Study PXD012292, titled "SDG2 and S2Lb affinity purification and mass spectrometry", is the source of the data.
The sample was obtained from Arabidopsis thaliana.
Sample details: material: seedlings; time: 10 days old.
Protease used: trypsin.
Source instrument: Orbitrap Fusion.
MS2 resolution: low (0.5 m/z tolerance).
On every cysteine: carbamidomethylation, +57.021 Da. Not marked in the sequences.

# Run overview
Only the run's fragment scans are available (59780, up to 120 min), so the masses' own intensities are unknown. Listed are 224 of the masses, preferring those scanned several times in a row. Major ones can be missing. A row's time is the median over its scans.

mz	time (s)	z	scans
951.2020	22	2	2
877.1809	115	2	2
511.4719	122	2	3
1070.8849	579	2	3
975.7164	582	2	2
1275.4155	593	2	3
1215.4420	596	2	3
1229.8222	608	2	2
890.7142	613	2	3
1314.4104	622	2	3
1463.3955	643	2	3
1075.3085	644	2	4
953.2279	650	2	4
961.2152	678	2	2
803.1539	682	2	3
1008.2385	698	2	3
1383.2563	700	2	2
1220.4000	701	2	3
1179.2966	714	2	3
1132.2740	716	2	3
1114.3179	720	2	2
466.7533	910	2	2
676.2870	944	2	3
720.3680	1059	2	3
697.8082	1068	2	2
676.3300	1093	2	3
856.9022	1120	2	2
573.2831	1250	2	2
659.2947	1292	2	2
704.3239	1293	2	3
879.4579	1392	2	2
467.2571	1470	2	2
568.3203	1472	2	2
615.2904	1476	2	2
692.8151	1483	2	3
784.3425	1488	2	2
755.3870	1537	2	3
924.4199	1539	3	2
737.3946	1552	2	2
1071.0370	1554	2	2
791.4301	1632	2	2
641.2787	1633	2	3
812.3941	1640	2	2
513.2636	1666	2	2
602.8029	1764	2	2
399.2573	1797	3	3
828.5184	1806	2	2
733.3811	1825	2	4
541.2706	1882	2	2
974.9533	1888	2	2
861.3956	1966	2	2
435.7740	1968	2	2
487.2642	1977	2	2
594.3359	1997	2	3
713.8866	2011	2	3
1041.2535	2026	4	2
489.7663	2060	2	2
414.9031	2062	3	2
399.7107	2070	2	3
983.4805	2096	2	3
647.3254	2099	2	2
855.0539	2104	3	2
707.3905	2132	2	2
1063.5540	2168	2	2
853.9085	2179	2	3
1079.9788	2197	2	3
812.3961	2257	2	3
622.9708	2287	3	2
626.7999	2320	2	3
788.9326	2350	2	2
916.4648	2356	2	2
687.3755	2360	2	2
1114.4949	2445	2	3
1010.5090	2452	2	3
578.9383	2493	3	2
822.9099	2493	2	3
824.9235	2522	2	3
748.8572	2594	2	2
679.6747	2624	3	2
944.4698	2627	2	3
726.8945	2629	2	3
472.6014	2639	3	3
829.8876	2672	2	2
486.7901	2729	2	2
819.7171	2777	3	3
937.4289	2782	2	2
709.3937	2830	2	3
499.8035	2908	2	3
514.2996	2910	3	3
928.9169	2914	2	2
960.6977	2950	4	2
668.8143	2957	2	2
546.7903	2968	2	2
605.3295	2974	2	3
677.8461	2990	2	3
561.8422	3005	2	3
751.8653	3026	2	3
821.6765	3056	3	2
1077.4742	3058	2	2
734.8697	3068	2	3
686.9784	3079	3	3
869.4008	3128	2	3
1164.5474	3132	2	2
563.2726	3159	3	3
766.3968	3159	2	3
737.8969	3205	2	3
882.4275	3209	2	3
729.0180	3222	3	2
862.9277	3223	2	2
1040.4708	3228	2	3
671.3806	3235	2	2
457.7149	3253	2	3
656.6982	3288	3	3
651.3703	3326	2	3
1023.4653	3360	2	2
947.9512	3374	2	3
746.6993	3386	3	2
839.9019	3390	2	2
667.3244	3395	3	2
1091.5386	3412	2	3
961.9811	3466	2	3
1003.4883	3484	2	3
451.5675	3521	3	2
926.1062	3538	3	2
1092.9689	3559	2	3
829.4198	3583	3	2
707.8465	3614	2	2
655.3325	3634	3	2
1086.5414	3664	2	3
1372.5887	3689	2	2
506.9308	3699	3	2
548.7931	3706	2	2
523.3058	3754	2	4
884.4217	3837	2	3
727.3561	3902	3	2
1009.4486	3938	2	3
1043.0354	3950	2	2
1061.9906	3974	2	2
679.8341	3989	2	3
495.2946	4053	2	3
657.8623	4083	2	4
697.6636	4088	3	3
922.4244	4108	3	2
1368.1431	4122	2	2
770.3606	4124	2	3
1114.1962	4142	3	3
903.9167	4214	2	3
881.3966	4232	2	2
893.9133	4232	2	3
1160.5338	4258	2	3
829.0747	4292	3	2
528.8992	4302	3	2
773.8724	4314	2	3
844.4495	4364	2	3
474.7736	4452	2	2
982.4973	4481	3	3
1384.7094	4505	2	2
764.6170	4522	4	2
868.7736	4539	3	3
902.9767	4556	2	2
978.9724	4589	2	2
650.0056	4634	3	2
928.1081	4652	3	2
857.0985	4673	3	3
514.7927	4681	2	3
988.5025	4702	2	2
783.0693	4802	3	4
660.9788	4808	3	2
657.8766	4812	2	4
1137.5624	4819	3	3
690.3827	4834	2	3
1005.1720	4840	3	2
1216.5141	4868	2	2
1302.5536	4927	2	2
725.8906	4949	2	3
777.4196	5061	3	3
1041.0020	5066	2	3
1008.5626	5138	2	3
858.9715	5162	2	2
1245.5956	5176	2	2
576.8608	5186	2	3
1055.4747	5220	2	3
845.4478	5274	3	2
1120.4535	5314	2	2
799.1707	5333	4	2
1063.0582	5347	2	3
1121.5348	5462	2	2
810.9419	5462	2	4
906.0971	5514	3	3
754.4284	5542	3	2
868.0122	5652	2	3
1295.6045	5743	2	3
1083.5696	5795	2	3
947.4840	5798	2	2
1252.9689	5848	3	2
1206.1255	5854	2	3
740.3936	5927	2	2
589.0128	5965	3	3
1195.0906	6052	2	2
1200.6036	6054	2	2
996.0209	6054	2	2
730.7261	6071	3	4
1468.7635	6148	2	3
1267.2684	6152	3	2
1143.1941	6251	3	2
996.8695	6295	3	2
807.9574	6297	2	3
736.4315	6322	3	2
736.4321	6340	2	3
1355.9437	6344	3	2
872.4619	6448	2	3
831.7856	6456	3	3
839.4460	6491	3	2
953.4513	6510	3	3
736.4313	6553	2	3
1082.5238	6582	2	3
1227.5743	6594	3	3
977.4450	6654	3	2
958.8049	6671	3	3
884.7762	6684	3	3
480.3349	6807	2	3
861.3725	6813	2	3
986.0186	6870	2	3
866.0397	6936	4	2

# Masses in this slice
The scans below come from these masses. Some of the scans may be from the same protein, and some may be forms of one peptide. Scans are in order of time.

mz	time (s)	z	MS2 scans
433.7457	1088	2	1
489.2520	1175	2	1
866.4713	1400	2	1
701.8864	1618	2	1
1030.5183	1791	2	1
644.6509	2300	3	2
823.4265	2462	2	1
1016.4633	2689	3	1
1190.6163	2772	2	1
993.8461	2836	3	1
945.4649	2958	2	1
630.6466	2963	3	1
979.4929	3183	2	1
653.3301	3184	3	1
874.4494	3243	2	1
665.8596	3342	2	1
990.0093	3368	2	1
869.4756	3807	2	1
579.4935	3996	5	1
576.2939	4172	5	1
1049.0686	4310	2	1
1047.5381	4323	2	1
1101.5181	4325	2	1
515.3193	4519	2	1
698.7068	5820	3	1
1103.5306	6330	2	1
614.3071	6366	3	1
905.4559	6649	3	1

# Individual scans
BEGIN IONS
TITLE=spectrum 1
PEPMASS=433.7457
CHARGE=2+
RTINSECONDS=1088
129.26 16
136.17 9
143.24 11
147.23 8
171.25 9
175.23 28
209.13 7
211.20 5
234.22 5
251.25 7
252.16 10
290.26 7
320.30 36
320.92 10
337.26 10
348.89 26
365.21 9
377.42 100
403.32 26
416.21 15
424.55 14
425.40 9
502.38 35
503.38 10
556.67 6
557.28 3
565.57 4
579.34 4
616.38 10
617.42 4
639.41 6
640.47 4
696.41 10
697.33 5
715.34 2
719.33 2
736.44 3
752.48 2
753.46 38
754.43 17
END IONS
Annotated peaks:
175.23  y1 +R
290.26  y2 +D
403.32  y3 +L
502.38  y4 +V
639.41  y5 +H
320.30  y5^2+
696.41  y6 +G
348.89  y6^2+
753.46  y7 +G
377.42  y7^2+
171.25  b2 +IG
365.21  b4 +GH
736.44  y7-17
211.20  b3-17
143.24  a2
337.26  a4
503.38  y4 13C
697.33  y6 13C
754.43  y7 13C
Proposed peptides:
1. IGGHVLDR	almost certain, 99%

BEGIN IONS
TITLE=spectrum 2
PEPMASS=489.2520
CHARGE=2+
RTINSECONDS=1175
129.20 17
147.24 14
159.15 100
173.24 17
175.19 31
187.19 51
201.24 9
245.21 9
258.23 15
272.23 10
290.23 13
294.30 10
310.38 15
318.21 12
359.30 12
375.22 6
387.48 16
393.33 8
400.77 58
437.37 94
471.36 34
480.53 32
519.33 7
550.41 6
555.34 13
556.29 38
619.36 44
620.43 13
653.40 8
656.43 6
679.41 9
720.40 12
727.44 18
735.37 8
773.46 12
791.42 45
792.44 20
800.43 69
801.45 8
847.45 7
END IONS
Annotated peaks:
147.24  y1 +K
294.30  y2 +M(+15.99)
393.33  y3 +V
619.36  y5 +PE
310.38  y5^2+
720.40  y6 +T
791.42  y7 +A
187.19  b2 +SV
258.23  b3 +A
359.30  b4 +T
129.20  y1-18
375.22  y3-18
773.46  y7-18
159.15  a2
656.43  a7
480.53  p-18^2+
620.43  y5 13C
792.44  y7 13C
Proposed peptides:
1. SVATPEVM(+15.99)K	almost certain, 99%

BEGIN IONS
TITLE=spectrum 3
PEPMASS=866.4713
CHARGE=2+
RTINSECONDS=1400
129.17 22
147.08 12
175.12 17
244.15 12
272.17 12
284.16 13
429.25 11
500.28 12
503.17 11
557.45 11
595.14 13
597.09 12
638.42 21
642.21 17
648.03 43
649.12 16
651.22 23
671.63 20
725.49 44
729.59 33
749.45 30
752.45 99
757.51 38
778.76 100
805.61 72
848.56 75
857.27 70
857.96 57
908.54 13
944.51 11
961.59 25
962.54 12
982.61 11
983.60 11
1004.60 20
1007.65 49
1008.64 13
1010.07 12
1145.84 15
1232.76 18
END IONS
Annotated peaks:
175.12  y1 +R
725.49  y7
961.59  y9 +HV
1145.84  y11 +AI
1232.76  y12 +S
429.25  b3 +KYH
500.28  b4 +A
908.54  b8
1007.65  b9 +V
944.51  y9-17
857.27  p-18^2+
962.54  y9 13C
1008.64  b9 13C
Proposed peptides:
1. KYHASAIHVPGPEVAR	highly likely, 90%

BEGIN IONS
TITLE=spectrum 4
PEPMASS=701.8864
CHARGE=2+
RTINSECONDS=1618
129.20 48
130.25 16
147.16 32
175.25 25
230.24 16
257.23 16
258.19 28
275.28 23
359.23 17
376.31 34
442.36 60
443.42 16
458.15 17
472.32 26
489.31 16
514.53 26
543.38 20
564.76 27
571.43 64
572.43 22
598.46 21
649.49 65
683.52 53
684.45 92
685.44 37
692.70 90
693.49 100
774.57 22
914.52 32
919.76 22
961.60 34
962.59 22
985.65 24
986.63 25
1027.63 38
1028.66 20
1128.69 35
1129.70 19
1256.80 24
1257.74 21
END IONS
Annotated peaks:
147.16  y1 +K
275.28  y2 +Q
376.31  y3 +T
489.31  y4 +L
961.60  y9
442.36  b4
598.46  b6 +GV
914.52  b9 +TSQ
1027.63  b10 +L
514.53  b10^2+
1128.69  b11 +T
1256.80  b12 +Q
129.20  y1-18
257.23  y2-18
258.19  y2-17
359.23  y3-17
472.32  y4-17 or y9-18^2+
692.70  p-18^2+
443.42  b4 13C
962.59  y9 13C
1028.66  b10 13C
1129.70  b11 13C
1257.74  b12 13C
Proposed peptides:
1. GRIDGVTSQLTQK	almost certain, 99%

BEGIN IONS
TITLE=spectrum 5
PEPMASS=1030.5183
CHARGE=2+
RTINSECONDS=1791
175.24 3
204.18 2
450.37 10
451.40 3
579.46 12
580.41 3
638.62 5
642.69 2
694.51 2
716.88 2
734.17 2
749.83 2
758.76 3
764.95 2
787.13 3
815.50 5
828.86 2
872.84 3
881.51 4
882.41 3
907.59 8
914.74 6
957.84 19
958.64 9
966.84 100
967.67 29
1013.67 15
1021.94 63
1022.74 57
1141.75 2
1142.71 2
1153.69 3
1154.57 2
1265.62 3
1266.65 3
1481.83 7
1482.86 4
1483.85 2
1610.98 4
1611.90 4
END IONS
Annotated peaks:
450.37  y3 +FRK
579.46  y4 +E
694.51  y5 +D
907.59  y7 +GR
758.76  y12^2+
787.13  y13^2+ +G
1153.69  b11
1481.83  b14 +GRD
1610.98  b15 +E
957.84  b17^2+ +FR
1021.94  p-18^2+
451.40  y3 13C
580.41  y4 13C
1154.57  b11 13C
1482.86  b14 13C
1611.90  b15 13C
Proposed peptides:
1. FGLAVGVHNEEGRDEFRK	highly likely, 90%

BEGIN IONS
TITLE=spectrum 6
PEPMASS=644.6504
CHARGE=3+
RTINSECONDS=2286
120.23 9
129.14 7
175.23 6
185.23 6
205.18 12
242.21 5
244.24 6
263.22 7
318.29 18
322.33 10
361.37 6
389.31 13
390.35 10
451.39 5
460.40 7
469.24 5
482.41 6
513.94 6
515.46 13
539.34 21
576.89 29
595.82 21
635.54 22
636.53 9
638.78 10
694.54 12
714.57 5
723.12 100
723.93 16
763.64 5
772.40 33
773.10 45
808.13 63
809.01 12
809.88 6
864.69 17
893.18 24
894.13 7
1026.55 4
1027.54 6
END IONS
Compared with scan 5, this peptide measures about 128.09 Da lighter. Moved by the same mass, divided by the ion's charge: scan 5's y3 to 322.33 (y2 here), y4 to 451.39 (y3 here), y12^2+ to 694.54 (y11^2+ here), y13^2+ to 723.12 (y12^2+ here).
Annotated peaks:
175.23  y1 +R
322.33  y2 +F
451.39  y3 +E
694.54  y11^2+
723.12  y12^2+ +G
482.41  y12^3+
772.40  y13^2+ +V
515.46  y13^3+
808.13  y14^2+ +A
539.34  y14^3+
864.69  y15^2+ +L
893.18  y16^2+ +G
595.82  y16^3+
205.18  b2 +FG
318.29  b3 +L
389.31  b4 +A
361.37  a4
460.40  a5
638.78  p-18^3+
120.23  imm. F
Proposed peptides:
1. FGLAVGVHNEEGRDEFR	almost certain, 99%

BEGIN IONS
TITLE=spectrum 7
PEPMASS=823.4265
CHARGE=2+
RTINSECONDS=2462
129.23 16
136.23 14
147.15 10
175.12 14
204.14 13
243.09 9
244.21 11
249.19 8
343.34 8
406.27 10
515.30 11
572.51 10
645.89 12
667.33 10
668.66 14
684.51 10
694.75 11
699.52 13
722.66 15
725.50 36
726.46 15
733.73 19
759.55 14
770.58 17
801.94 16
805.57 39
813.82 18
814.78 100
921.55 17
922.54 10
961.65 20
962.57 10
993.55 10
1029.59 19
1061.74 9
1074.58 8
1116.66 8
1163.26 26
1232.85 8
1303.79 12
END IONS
Annotated peaks:
175.12  y1 +R
725.50  y7
961.65  y9 +HV
1074.58  y10 +I
1232.85  y12 +SA
1303.79  y13 +A
343.34  b2 +(+42.01)-YH
572.51  b5 +ASA
921.55  b8 +IHV
667.33  b6-18
814.78  p-18^2+
136.23  imm. Y
726.46  y7 13C
922.54  b8 13C
962.57  y9 13C
Proposed peptides:
1. (+42.01)-YHASAIHVPGPEVAR	less likely, 35%

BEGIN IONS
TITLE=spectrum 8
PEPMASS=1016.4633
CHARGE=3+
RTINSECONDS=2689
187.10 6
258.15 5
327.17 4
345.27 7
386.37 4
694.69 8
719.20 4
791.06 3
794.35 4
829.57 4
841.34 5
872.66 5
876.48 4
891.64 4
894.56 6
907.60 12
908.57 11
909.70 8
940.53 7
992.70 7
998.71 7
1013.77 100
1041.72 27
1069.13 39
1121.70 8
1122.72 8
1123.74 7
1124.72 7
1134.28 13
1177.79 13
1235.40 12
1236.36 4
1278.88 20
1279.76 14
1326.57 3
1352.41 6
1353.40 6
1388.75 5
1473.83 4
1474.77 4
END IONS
Annotated peaks:
872.66  y8
1013.77  y18^2+
1134.28  y20^2+ +IQ
1177.79  y21^2+ +S
1235.40  y22^2+ +D
1278.88  y23^2+ +S
187.10  b2 +GE
258.15  b3 +A
894.56  b9
891.64  b17^2+
876.48  b9-18
Proposed peptides:
1. GEASFSDSIQPGNTCETEHQGHFSVVVK	highly likely, 90%

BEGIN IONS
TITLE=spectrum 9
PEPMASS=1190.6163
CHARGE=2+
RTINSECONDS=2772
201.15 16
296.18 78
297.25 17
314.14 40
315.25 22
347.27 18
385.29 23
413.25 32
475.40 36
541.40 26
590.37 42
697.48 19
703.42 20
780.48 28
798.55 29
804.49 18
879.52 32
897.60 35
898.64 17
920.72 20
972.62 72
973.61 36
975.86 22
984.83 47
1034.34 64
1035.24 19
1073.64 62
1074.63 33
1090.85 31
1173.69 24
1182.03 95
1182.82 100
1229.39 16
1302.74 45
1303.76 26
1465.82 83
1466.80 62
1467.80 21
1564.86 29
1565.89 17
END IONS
Annotated peaks:
347.27  y3 +AEK
475.40  y4 +K
590.37  y5 +D
703.42  y6 +I
804.49  y7 +T
972.62  y9 +PA
1073.64  y10 +T
1302.74  y12 +ND
1465.82  y13 +Y
1564.86  y14 +V
920.72  y17^2+ +SST
984.83  y18^2+ +Q
1034.34  y19^2+ +V
1090.85  y20^2+ +I
201.15  b2 +VT
314.14  b3 +I
413.25  b4 +V
541.40  b5 +Q
296.18  b3-18
697.48  b7-18
798.55  b8-18
897.60  b9-18
385.29  a4
1182.03  p-18^2+
973.61  y9 13C
1074.63  y10 13C
1303.76  y12 13C
1466.80  y13 13C
1565.89  y14 13C
Proposed peptides:
1. VTIVQSSTVYNDTPATIDKAEK	more likely than not, 75%
2. VTIVQSSTVYNDTPATLDKAEK	less likely, 25%
The sequence fits with Ile and with Leu.

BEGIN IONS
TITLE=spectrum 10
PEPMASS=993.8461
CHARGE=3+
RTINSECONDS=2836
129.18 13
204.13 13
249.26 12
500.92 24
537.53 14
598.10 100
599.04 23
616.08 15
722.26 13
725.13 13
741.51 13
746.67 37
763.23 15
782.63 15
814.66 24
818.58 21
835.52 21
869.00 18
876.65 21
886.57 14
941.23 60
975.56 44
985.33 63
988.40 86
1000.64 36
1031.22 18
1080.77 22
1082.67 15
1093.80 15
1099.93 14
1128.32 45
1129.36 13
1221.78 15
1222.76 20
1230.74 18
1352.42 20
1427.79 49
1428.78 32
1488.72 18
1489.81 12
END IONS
Annotated peaks:
537.53  y4
1093.80  y9
1230.74  y10 +H
616.08  y10^2+
722.26  y12^2+ +VL
1031.22  y17^2+
1099.93  y18^2+ +H
1128.32  y19^2+ +G
814.66  y21^3+ +SV
1352.42  y23^2+ +FD
725.13  b6
1082.67  b9 +GHY
1000.64  b17^2+
129.18  y1-18
249.26  a2
Proposed peptides:
1. LYFDSVGHYSRPDVLHLTVNEHPRK	highly likely, 90%

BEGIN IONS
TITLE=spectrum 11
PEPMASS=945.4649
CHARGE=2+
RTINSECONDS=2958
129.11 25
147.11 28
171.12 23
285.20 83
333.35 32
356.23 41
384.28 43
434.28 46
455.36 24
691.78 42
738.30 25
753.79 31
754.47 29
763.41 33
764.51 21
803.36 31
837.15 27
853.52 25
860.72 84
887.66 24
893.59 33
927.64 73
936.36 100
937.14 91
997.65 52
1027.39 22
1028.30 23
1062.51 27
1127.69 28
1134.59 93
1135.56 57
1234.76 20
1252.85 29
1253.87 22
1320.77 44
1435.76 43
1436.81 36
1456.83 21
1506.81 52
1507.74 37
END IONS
Annotated peaks:
147.11  y1 +K
333.35  y3 +GE
434.28  y4 +T
763.41  y7 +SEI
997.65  y9 +AY
1134.59  y10 +H
1320.77  y12 +SV
1435.76  y13 +D
1506.81  y14 +A
753.79  y14^2+
803.36  y15^2+ +V
860.72  y16^2+ +N
171.12  b2 +AV
285.20  b3 +N
384.28  b4 +V
455.36  b5 +A
893.59  b9
1127.69  b11 +AY
1456.83  b14 +SEI
129.11  y1-18
738.30  b8-18
936.36  p-18^2+
1135.56  y10 13C
1436.81  y13 13C
1507.74  y14 13C
Proposed peptides:
1. AVNVADSVHAYSEITGEK	almost certain, 99%

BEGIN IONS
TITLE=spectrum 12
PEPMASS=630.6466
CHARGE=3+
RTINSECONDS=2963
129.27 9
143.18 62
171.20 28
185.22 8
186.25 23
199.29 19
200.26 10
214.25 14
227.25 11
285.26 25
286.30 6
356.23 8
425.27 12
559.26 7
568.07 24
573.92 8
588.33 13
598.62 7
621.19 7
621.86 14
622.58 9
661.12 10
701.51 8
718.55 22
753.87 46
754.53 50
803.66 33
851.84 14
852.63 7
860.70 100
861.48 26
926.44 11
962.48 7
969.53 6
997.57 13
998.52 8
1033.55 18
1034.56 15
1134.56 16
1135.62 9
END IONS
The same neutral mass as scan 11, in a different charge state and at about the same time. Shared peaks include that scan's b2, b3, y9, y10, y14^2+, y15^2+ and y16^2+.
Annotated peaks:
926.44  y8
997.57  y9 +A
1134.56  y10 +H
568.07  y10^2+
661.12  y12^2+ +SV
718.55  y13^2+ +D
753.87  y14^2+ +A
803.66  y15^2+ +V
860.70  y16^2+ +N
573.92  y16^3+
171.20  b2 +AV
285.26  b3 +N
129.27  y1-18
143.18  a2
356.23  a4
998.52  y9 13C
1135.62  y10 13C
Proposed peptides:
1. AVNVADSVHAYSEITGEK	highly likely, 90%

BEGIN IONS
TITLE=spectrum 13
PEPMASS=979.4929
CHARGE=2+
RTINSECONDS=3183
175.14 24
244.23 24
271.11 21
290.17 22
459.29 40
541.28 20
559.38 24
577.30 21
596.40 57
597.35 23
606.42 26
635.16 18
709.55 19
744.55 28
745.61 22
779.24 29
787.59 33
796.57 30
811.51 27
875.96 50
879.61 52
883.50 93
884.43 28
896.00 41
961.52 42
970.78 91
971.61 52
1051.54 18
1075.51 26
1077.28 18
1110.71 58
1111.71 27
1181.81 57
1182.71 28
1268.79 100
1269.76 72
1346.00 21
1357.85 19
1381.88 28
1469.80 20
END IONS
Annotated peaks:
175.14  y1 +R
459.29  y4 +GNI
596.40  y5 +H
709.55  y6 +I
796.57  y7 +S
883.50  y8 +S
1110.71  y10 +NI
1181.81  y11 +A
1268.79  y12 +S
635.16  y12^2+
1381.88  y13 +I
879.61  y16^2+ +CES
577.30  b5
1075.51  b10
779.24  b15^2+
559.38  b5-18
970.78  p-18^2+
597.35  y5 13C
884.43  y8 13C
1111.71  y10 13C
1182.71  y11 13C
1269.76  y12 13C
Proposed peptides:
1. SLCESISANISSIHGNIR	almost certain, 99%

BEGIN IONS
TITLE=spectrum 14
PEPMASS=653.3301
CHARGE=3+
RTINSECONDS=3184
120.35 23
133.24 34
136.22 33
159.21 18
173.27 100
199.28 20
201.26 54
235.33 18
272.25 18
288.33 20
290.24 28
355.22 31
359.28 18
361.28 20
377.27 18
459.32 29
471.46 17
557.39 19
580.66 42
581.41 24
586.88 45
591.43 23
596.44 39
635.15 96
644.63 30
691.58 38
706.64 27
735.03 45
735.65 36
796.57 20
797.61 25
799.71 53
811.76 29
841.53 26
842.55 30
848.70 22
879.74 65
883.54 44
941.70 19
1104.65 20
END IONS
The same neutral mass as scan 13, in a different charge state and at about the same time. Recurring here: that scan's y4, y5, y7, y8, y12^2+ and y16^2+.
Annotated peaks:
288.33  y2 +IR
459.32  y4 +GN
596.44  y5 +H
355.22  y6^2+ +I
796.57  y7 +S
883.54  y8 +S
591.43  y11^2+ +ANI
635.15  y12^2+ +S
691.58  y13^2+ +I
735.03  y14^2+ +S
799.71  y15^2+ +E
879.74  y16^2+ +C
586.88  y16^3+
201.26  b2 +SL
361.28  b3 +C
848.70  b8
173.27  a2
Proposed peptides:
1. SLCESISANISSIHGNIR	almost certain, 99%

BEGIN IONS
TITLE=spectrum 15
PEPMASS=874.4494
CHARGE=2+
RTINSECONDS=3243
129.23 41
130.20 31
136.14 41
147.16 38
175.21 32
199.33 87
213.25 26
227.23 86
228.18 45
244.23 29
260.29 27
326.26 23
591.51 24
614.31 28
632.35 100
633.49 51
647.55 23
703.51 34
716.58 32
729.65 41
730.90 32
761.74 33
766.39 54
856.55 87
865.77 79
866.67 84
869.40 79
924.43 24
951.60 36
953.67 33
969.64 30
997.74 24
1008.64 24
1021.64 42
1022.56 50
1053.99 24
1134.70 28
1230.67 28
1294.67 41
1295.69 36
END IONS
Annotated peaks:
147.16  y1 +K
260.29  y2 +I
632.35  y6
1021.64  y9 +NQM(+15.99)
1134.70  y10 +L
1294.67  y11 +C
761.74  y13^2+ +VQ
227.23  b2 +II
326.26  b3 +V
614.31  b5 +QC
969.64  b8 +LNQ
129.23  y1-18
199.33  a2
865.77  p-18^2+
633.49  y6 13C
1295.69  y11 13C
Proposed peptides:
1. IIVQCLNQM(+15.99)PSGMIK	almost certain, 98%

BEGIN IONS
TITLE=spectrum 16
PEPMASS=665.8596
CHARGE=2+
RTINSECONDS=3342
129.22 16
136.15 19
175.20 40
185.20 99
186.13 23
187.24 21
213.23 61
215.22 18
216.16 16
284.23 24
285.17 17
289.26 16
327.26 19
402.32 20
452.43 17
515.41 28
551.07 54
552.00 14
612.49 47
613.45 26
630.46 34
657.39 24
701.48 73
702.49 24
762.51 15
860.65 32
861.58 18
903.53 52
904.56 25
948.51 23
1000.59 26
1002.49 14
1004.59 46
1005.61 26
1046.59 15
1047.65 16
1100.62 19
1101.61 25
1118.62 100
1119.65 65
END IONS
Annotated peaks:
175.20  y1 +R
289.26  y2 +N
402.32  y3 +I
630.46  y5 +DL
216.16  b2 +SK
701.48  b6
327.26  b3-18
515.41  y4 or b5
702.49  b6 13C
Proposed peptides:
1. SKEAVWDLINR	almost certain, 98%

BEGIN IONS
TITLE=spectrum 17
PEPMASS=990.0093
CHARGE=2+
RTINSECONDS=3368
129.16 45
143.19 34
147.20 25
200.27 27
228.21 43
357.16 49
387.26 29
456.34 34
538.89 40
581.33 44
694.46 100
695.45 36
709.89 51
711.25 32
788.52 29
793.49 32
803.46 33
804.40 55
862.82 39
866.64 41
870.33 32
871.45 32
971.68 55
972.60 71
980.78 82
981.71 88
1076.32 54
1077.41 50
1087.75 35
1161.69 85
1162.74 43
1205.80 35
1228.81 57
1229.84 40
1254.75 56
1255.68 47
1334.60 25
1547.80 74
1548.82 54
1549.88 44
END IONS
Annotated peaks:
147.20  y1 +K
694.46  y6
793.49  y7 +V
228.21  b2 +NL
357.16  b3 +E
456.34  b4 +V
129.16  y1-18
200.27  a2
980.78  p-18^2+
695.45  y6 13C
Proposed peptides:
1. NLEVVDSDNSLVPVHDVK	highly likely, 90%

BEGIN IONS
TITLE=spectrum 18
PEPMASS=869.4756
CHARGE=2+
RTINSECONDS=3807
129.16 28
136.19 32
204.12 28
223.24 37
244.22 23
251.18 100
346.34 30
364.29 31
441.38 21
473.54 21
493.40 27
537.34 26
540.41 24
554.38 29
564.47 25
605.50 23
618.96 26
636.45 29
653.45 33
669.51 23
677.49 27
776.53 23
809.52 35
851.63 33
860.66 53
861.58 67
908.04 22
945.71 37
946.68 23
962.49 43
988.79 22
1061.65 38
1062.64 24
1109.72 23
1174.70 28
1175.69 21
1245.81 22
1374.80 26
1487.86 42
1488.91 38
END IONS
Annotated peaks:
861.58  y9
962.49  y10 +T
1061.65  y11 +V
1174.70  y12 +I
1245.81  y13 +A
1374.80  y14 +E
1487.86  y15 +I
251.18  b2 +HL
364.29  b3 +I
493.40  b4 +E
564.47  b5 +A
677.49  b6 +I
776.53  b7 +V
129.16  y1-18
346.34  b3-18
223.24  a2
860.66  p-18^2+
1062.64  y11 13C
1175.69  y12 13C
1488.91  y15 13C
Proposed peptides:
1. HLIEAIVTGAELGSAEK	highly likely, 90%

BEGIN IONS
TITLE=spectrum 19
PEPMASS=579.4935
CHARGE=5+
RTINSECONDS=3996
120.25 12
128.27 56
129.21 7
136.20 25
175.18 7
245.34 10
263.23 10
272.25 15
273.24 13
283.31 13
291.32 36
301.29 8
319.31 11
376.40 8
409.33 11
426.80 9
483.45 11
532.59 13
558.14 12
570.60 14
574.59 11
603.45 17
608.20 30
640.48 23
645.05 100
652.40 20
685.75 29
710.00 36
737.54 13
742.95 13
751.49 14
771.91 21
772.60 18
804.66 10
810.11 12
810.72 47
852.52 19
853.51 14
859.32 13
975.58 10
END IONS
Annotated peaks:
175.18  y1 +R
272.25  y2 +P
409.33  y3 +H
652.40  y5 +NE
751.49  y6 +V
376.40  y6^2+
852.52  y7 +T
426.80  y7^2+
645.05  y16^3+
710.00  y18^3+ +GH
742.95  y19^3+ +V
771.91  y20^3+ +S
859.32  y22^3+ +FD
319.31  b2 +(+42.01)-LY
301.29  b2-18
128.27  a1
291.32  a2
120.25  imm. F
136.20  imm. Y
Proposed peptides:
1. (+42.01)-LYFDSVGHYSRPDVLHLTVNEHPR	more likely than not, 80%

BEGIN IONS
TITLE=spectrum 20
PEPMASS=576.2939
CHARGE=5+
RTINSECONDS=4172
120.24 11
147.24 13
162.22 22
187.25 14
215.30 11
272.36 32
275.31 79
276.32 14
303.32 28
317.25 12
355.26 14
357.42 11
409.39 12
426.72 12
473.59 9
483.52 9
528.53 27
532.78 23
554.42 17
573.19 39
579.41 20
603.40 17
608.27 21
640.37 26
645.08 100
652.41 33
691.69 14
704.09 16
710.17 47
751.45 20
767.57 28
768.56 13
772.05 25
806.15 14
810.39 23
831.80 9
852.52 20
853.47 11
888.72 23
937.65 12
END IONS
Annotated peaks:
272.36  y2 +PR
409.39  y3 +H
852.52  y7
483.52  y8^2+ +L
645.08  y16^3+
772.05  y20^3+
810.39  y21^3+ +D
303.32  b2 +(+26.02)-LY
473.59  b8^2+
888.72  b15^2+
275.31  a2
652.41  y5 or b5
710.17  y18^3+ or b18^3+
751.45  y6 or b6
120.24  imm. F
853.47  y7 13C
Proposed peptides:
1. (+26.02)-LYFDSVGHYSRPDVLHLTVNEHPR	more likely than not, 80%

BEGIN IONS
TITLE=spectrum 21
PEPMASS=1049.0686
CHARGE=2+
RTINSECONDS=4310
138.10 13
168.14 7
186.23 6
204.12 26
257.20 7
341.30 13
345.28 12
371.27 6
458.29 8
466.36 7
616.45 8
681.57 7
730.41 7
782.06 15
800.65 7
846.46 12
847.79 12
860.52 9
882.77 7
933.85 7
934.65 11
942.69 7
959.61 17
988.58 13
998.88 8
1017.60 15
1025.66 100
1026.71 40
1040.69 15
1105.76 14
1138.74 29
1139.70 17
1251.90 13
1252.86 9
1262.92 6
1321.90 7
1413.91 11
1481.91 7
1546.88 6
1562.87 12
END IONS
Annotated peaks:
345.28  y3 +PTK
458.29  y4 +L
1025.66  y10
1138.74  y11 +I
1251.90  y12 +I
1481.91  y14 +TE
341.30  b3 +IVQ
616.45  b5 +QM(+15.99)
846.46  b7 +TE
959.61  b8 +I
942.69  b8-17
1321.90  b12-18
1026.71  y10 13C
1139.70  y11 13C
1252.86  y12 13C
Proposed peptides:
1. IVQQM(+15.99)TEIIPGLQGDLPTK	highly likely, 90%

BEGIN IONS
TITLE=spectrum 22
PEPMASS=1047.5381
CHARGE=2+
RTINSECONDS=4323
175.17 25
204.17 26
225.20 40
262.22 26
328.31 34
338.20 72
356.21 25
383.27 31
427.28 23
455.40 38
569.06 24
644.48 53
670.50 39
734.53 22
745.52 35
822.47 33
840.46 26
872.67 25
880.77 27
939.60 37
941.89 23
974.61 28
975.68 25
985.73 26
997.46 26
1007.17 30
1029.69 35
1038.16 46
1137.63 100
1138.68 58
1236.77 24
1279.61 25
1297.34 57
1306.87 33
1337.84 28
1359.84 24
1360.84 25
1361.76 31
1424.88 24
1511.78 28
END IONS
Annotated peaks:
262.22  y2 +DK
644.48  y6
745.52  y7 +T
974.61  y9 +ND
1137.63  y10 +Y
1236.77  y11 +V
1337.84  y12 +T
1424.88  y13 +S
1511.78  y14 +S
356.21  b3 +(+42.01)-VTI
455.40  b4 +V
670.50  b6 +QS
225.20  b2-18
840.46  b8-18
939.60  b9-18
328.31  a3
427.28  a4
1038.16  p-18^2+
1138.68  y10 13C
Proposed peptides:
1. (+42.01)-VTIVQSSTVYNDTPATIDK	more likely than not, 65%
2. (+42.01)-VTIVQSSTVYNDTPATLDK	less likely, 20%
The sequence fits with Ile and with Leu.

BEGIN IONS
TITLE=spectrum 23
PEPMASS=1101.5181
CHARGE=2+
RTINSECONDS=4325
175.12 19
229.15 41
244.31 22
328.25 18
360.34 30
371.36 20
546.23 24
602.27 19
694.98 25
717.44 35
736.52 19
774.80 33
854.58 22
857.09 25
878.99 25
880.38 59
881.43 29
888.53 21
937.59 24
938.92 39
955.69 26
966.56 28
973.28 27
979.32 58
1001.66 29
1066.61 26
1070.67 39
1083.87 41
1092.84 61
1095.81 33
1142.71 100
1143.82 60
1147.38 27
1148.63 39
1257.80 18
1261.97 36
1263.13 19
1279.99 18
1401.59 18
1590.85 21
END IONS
Annotated peaks:
175.12  y1 +R
360.34  y3 +AN
717.44  y6 +DLE
880.38  y7 +Y
979.32  y8 +V
1142.71  y9 +Y
229.15  b2 +EV
328.25  b3 +V
371.36  a4
602.27  y5 or a7
1092.84  p-18^2+
881.43  y7 13C
1143.82  y9 13C
Proposed peptides:
1. EVVAGSSDDSIYVYDLEANR	highly likely, 90%

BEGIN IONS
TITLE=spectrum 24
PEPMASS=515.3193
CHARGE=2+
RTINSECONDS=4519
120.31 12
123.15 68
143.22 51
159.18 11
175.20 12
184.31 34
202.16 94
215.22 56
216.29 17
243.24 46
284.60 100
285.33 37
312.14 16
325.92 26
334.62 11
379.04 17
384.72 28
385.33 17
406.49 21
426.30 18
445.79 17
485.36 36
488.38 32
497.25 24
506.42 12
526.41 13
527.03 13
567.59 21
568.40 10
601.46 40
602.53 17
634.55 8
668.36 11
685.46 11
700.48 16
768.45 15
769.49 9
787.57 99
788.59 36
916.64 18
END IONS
Annotated peaks:
175.20  y1 +R
488.38  y4 +SLL
601.46  y5 +L
700.48  y6 +V
787.57  y7 +S
916.64  y8 +E
243.24  b2 +LE
385.33  y7-18^2+
312.14  b3-18
215.22  a2
506.42  p-18^2+
602.53  y5 13C
788.59  y7 13C
Proposed peptides:
1. LESVLSLLR	almost certain, 99%

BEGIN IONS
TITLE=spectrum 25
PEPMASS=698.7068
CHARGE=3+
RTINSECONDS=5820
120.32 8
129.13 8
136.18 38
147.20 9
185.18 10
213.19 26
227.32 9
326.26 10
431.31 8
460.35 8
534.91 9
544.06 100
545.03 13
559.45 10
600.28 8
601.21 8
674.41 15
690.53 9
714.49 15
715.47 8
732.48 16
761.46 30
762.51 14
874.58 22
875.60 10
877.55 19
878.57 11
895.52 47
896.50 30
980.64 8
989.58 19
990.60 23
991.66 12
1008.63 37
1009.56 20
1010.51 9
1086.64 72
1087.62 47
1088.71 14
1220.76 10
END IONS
Annotated peaks: no assignments
Proposed peptides: none found

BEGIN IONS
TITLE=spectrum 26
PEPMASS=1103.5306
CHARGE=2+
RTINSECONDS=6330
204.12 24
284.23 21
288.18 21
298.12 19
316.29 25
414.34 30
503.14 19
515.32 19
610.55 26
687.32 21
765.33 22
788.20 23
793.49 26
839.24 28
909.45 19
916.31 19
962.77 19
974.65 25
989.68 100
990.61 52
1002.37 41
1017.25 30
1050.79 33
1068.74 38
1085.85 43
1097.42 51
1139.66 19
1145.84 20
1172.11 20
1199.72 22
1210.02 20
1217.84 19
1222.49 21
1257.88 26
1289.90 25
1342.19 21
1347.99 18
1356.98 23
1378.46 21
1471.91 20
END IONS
Annotated peaks:
204.12  y2 +GK
414.34  y4 +PI
515.32  y5 +T
793.49  y7 +YD
989.68  y9 +PV
1347.99  y13
1002.37  y19^2+
316.29  b2 +(+42.01)-CI
687.32  b5 +WGQ
916.31  b8 +GDG
298.12  b2-18
1199.72  b11-18
288.18  a2
990.61  y9 13C
Proposed peptides:
1. (+42.01)-CIWGQGDGSTIPVYDTPIGK	more likely than not, 80%

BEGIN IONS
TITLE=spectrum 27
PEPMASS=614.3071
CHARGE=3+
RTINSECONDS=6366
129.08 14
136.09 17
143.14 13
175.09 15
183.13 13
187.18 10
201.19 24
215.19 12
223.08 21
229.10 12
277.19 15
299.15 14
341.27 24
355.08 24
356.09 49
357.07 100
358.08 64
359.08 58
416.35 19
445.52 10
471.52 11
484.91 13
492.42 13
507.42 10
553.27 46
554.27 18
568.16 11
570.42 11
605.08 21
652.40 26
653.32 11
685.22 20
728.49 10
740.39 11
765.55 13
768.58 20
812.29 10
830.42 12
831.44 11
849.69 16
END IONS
Annotated peaks:
175.09  y1 +R
553.27  y4 +YSQ
277.19  y4^2+
652.40  y5 +V
765.55  y6 +L
229.10  b2 +DI
685.22  b6
201.19  a2
136.09  imm. Y
653.32  y5 13C
Proposed peptides:
1. DISQQIFDELVYSQR	highly likely, 90%

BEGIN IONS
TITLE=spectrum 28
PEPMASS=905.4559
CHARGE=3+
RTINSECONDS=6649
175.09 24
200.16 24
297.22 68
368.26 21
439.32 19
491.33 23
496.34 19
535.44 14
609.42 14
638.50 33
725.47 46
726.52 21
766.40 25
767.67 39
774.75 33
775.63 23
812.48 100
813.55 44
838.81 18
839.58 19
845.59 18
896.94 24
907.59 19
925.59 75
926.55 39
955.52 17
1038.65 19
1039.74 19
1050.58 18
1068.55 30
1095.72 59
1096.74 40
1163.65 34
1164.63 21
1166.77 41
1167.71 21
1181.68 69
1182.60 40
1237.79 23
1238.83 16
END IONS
Annotated peaks:
175.09  y1 +R
491.33  y4 +TNT
638.50  y5 +F
725.47  y6 +S
812.48  y7 +S
925.59  y8 +L
1038.65  y9 +L
1095.72  y10 +G
1166.77  y11 +A
1237.79  y12 +A
767.67  y15^2+ +PAQ
535.44  b6
955.52  b10
1068.55  b11 +I
1181.68  b12 +L
774.75  b16^2+
838.81  b18^2+ +AG
907.59  y8-18
1050.58  b11-18
726.52  y6 13C
813.55  y7 13C
926.55  y8 13C
1096.74  y10 13C
1167.71  y11 13C
1182.60  b12 13C
1238.83  y12 13C
Proposed peptides:
1. SAAAM(+15.99)STFGDILPAQAAGLLSSFTNTR	almost certain, 99%

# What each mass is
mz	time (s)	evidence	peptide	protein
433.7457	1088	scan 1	IGGHVLDR	COG1
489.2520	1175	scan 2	SVATPEVM(+15.99)K	BGLC1
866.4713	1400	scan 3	KYHASAIHVPGPEVAR	NIT1
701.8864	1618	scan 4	GRIDGVTSQLTQK	COG1
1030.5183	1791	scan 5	FGLAVGVHNEEGRDEFRK	NIT1
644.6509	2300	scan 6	FGLAVGVHNEEGRDEFR	NIT1 (or a close relative)
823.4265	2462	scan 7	(+42.01)-YHASAIHVPGPEVAR (only a guess)	NIT1, if the peptide is right
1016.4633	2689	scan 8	GEASFSDSIQPGNTCETEHQGHFSVVVK	hypothetical protein (A0A384L8P4)
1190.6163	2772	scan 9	VTIVQSSTVYNDTPATIDKAEK (I or L uncertain)	NIT1 (or a close relative)
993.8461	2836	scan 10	LYFDSVGHYSRPDVLHLTVNEHPRK	NIT1
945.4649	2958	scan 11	AVNVADSVHAYSEITGEK	COG1
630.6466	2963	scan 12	AVNVADSVHAYSEITGEK	COG1
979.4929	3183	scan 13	SLCESISANISSIHGNIR	COG1
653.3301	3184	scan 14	SLCESISANISSIHGNIR	COG1
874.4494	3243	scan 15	IIVQCLNQM(+15.99)PSGMIK	NAD7
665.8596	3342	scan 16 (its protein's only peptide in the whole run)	SKEAVWDLINR	F18N11.100 (rests on one peptide)
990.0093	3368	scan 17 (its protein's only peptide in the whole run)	NLEVVDSDNSLVPVHDVK	At5g18460 (Q8LFH3) (rests on one peptide)
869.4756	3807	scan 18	HLIEAIVTGAELGSAEK	COG1
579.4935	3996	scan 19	(+42.01)-LYFDSVGHYSRPDVLHLTVNEHPR (uncertain)	NIT1, if the peptide is right
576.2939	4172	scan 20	(+26.02)-LYFDSVGHYSRPDVLHLTVNEHPR (uncertain)	NIT1, if the peptide is right
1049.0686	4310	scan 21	IVQQM(+15.99)TEIIPGLQGDLPTK	BGLC1
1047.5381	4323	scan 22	(+42.01)-VTIVQSSTVYNDTPATIDK (I or L uncertain)	NIT1 (or a close relative)
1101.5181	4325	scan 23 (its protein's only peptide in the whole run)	EVVAGSSDDSIYVYDLEANR	T4I9.10 (rests on one peptide)
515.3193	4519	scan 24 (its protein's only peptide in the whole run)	LESVLSLLR	At3g02650 (rests on one peptide)
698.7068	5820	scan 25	no label	-
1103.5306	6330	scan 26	(+42.01)-CIWGQGDGSTIPVYDTPIGK (uncertain)	NIT1 (or a close relative), if the peptide is right
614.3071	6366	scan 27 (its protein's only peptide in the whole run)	DISQQIFDELVYSQR	Leucine-rich repeat family protein (Q8H1Q4) (rests on one peptide)
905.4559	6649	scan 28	SAAAM(+15.99)STFGDILPAQAAGLLSSFTNTR	COG1

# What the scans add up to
- Scans 1, 4, 11, 12, 13, 14, 18 and 28: 6 peptides of Conserved oligomeric Golgi complex subunit 1 (COG1, Q9FFF3). These scans cover residues 81-98, 367-383, 455-472, 788-795, 882-894 and 1040-1066 of its 1068 residues.
- Scans 2 and 21: 2 peptides of Glycosyl hydrolase family protein (BGLC1, A0A1P8BG25). These scans cover residues 137-145 and 268-286 of its 702 residues.
- Scans 3, 5, 6, 9, 10 and 22: 6 peptides of Nitrilase 1 (NIT1, P32961). These scans cover residues 27-48, 77-109 and 305-329 of its 346 residues. 3 of the peptides could also come from a close relative. Scans 7, 19, 20 and 26 may belong here too.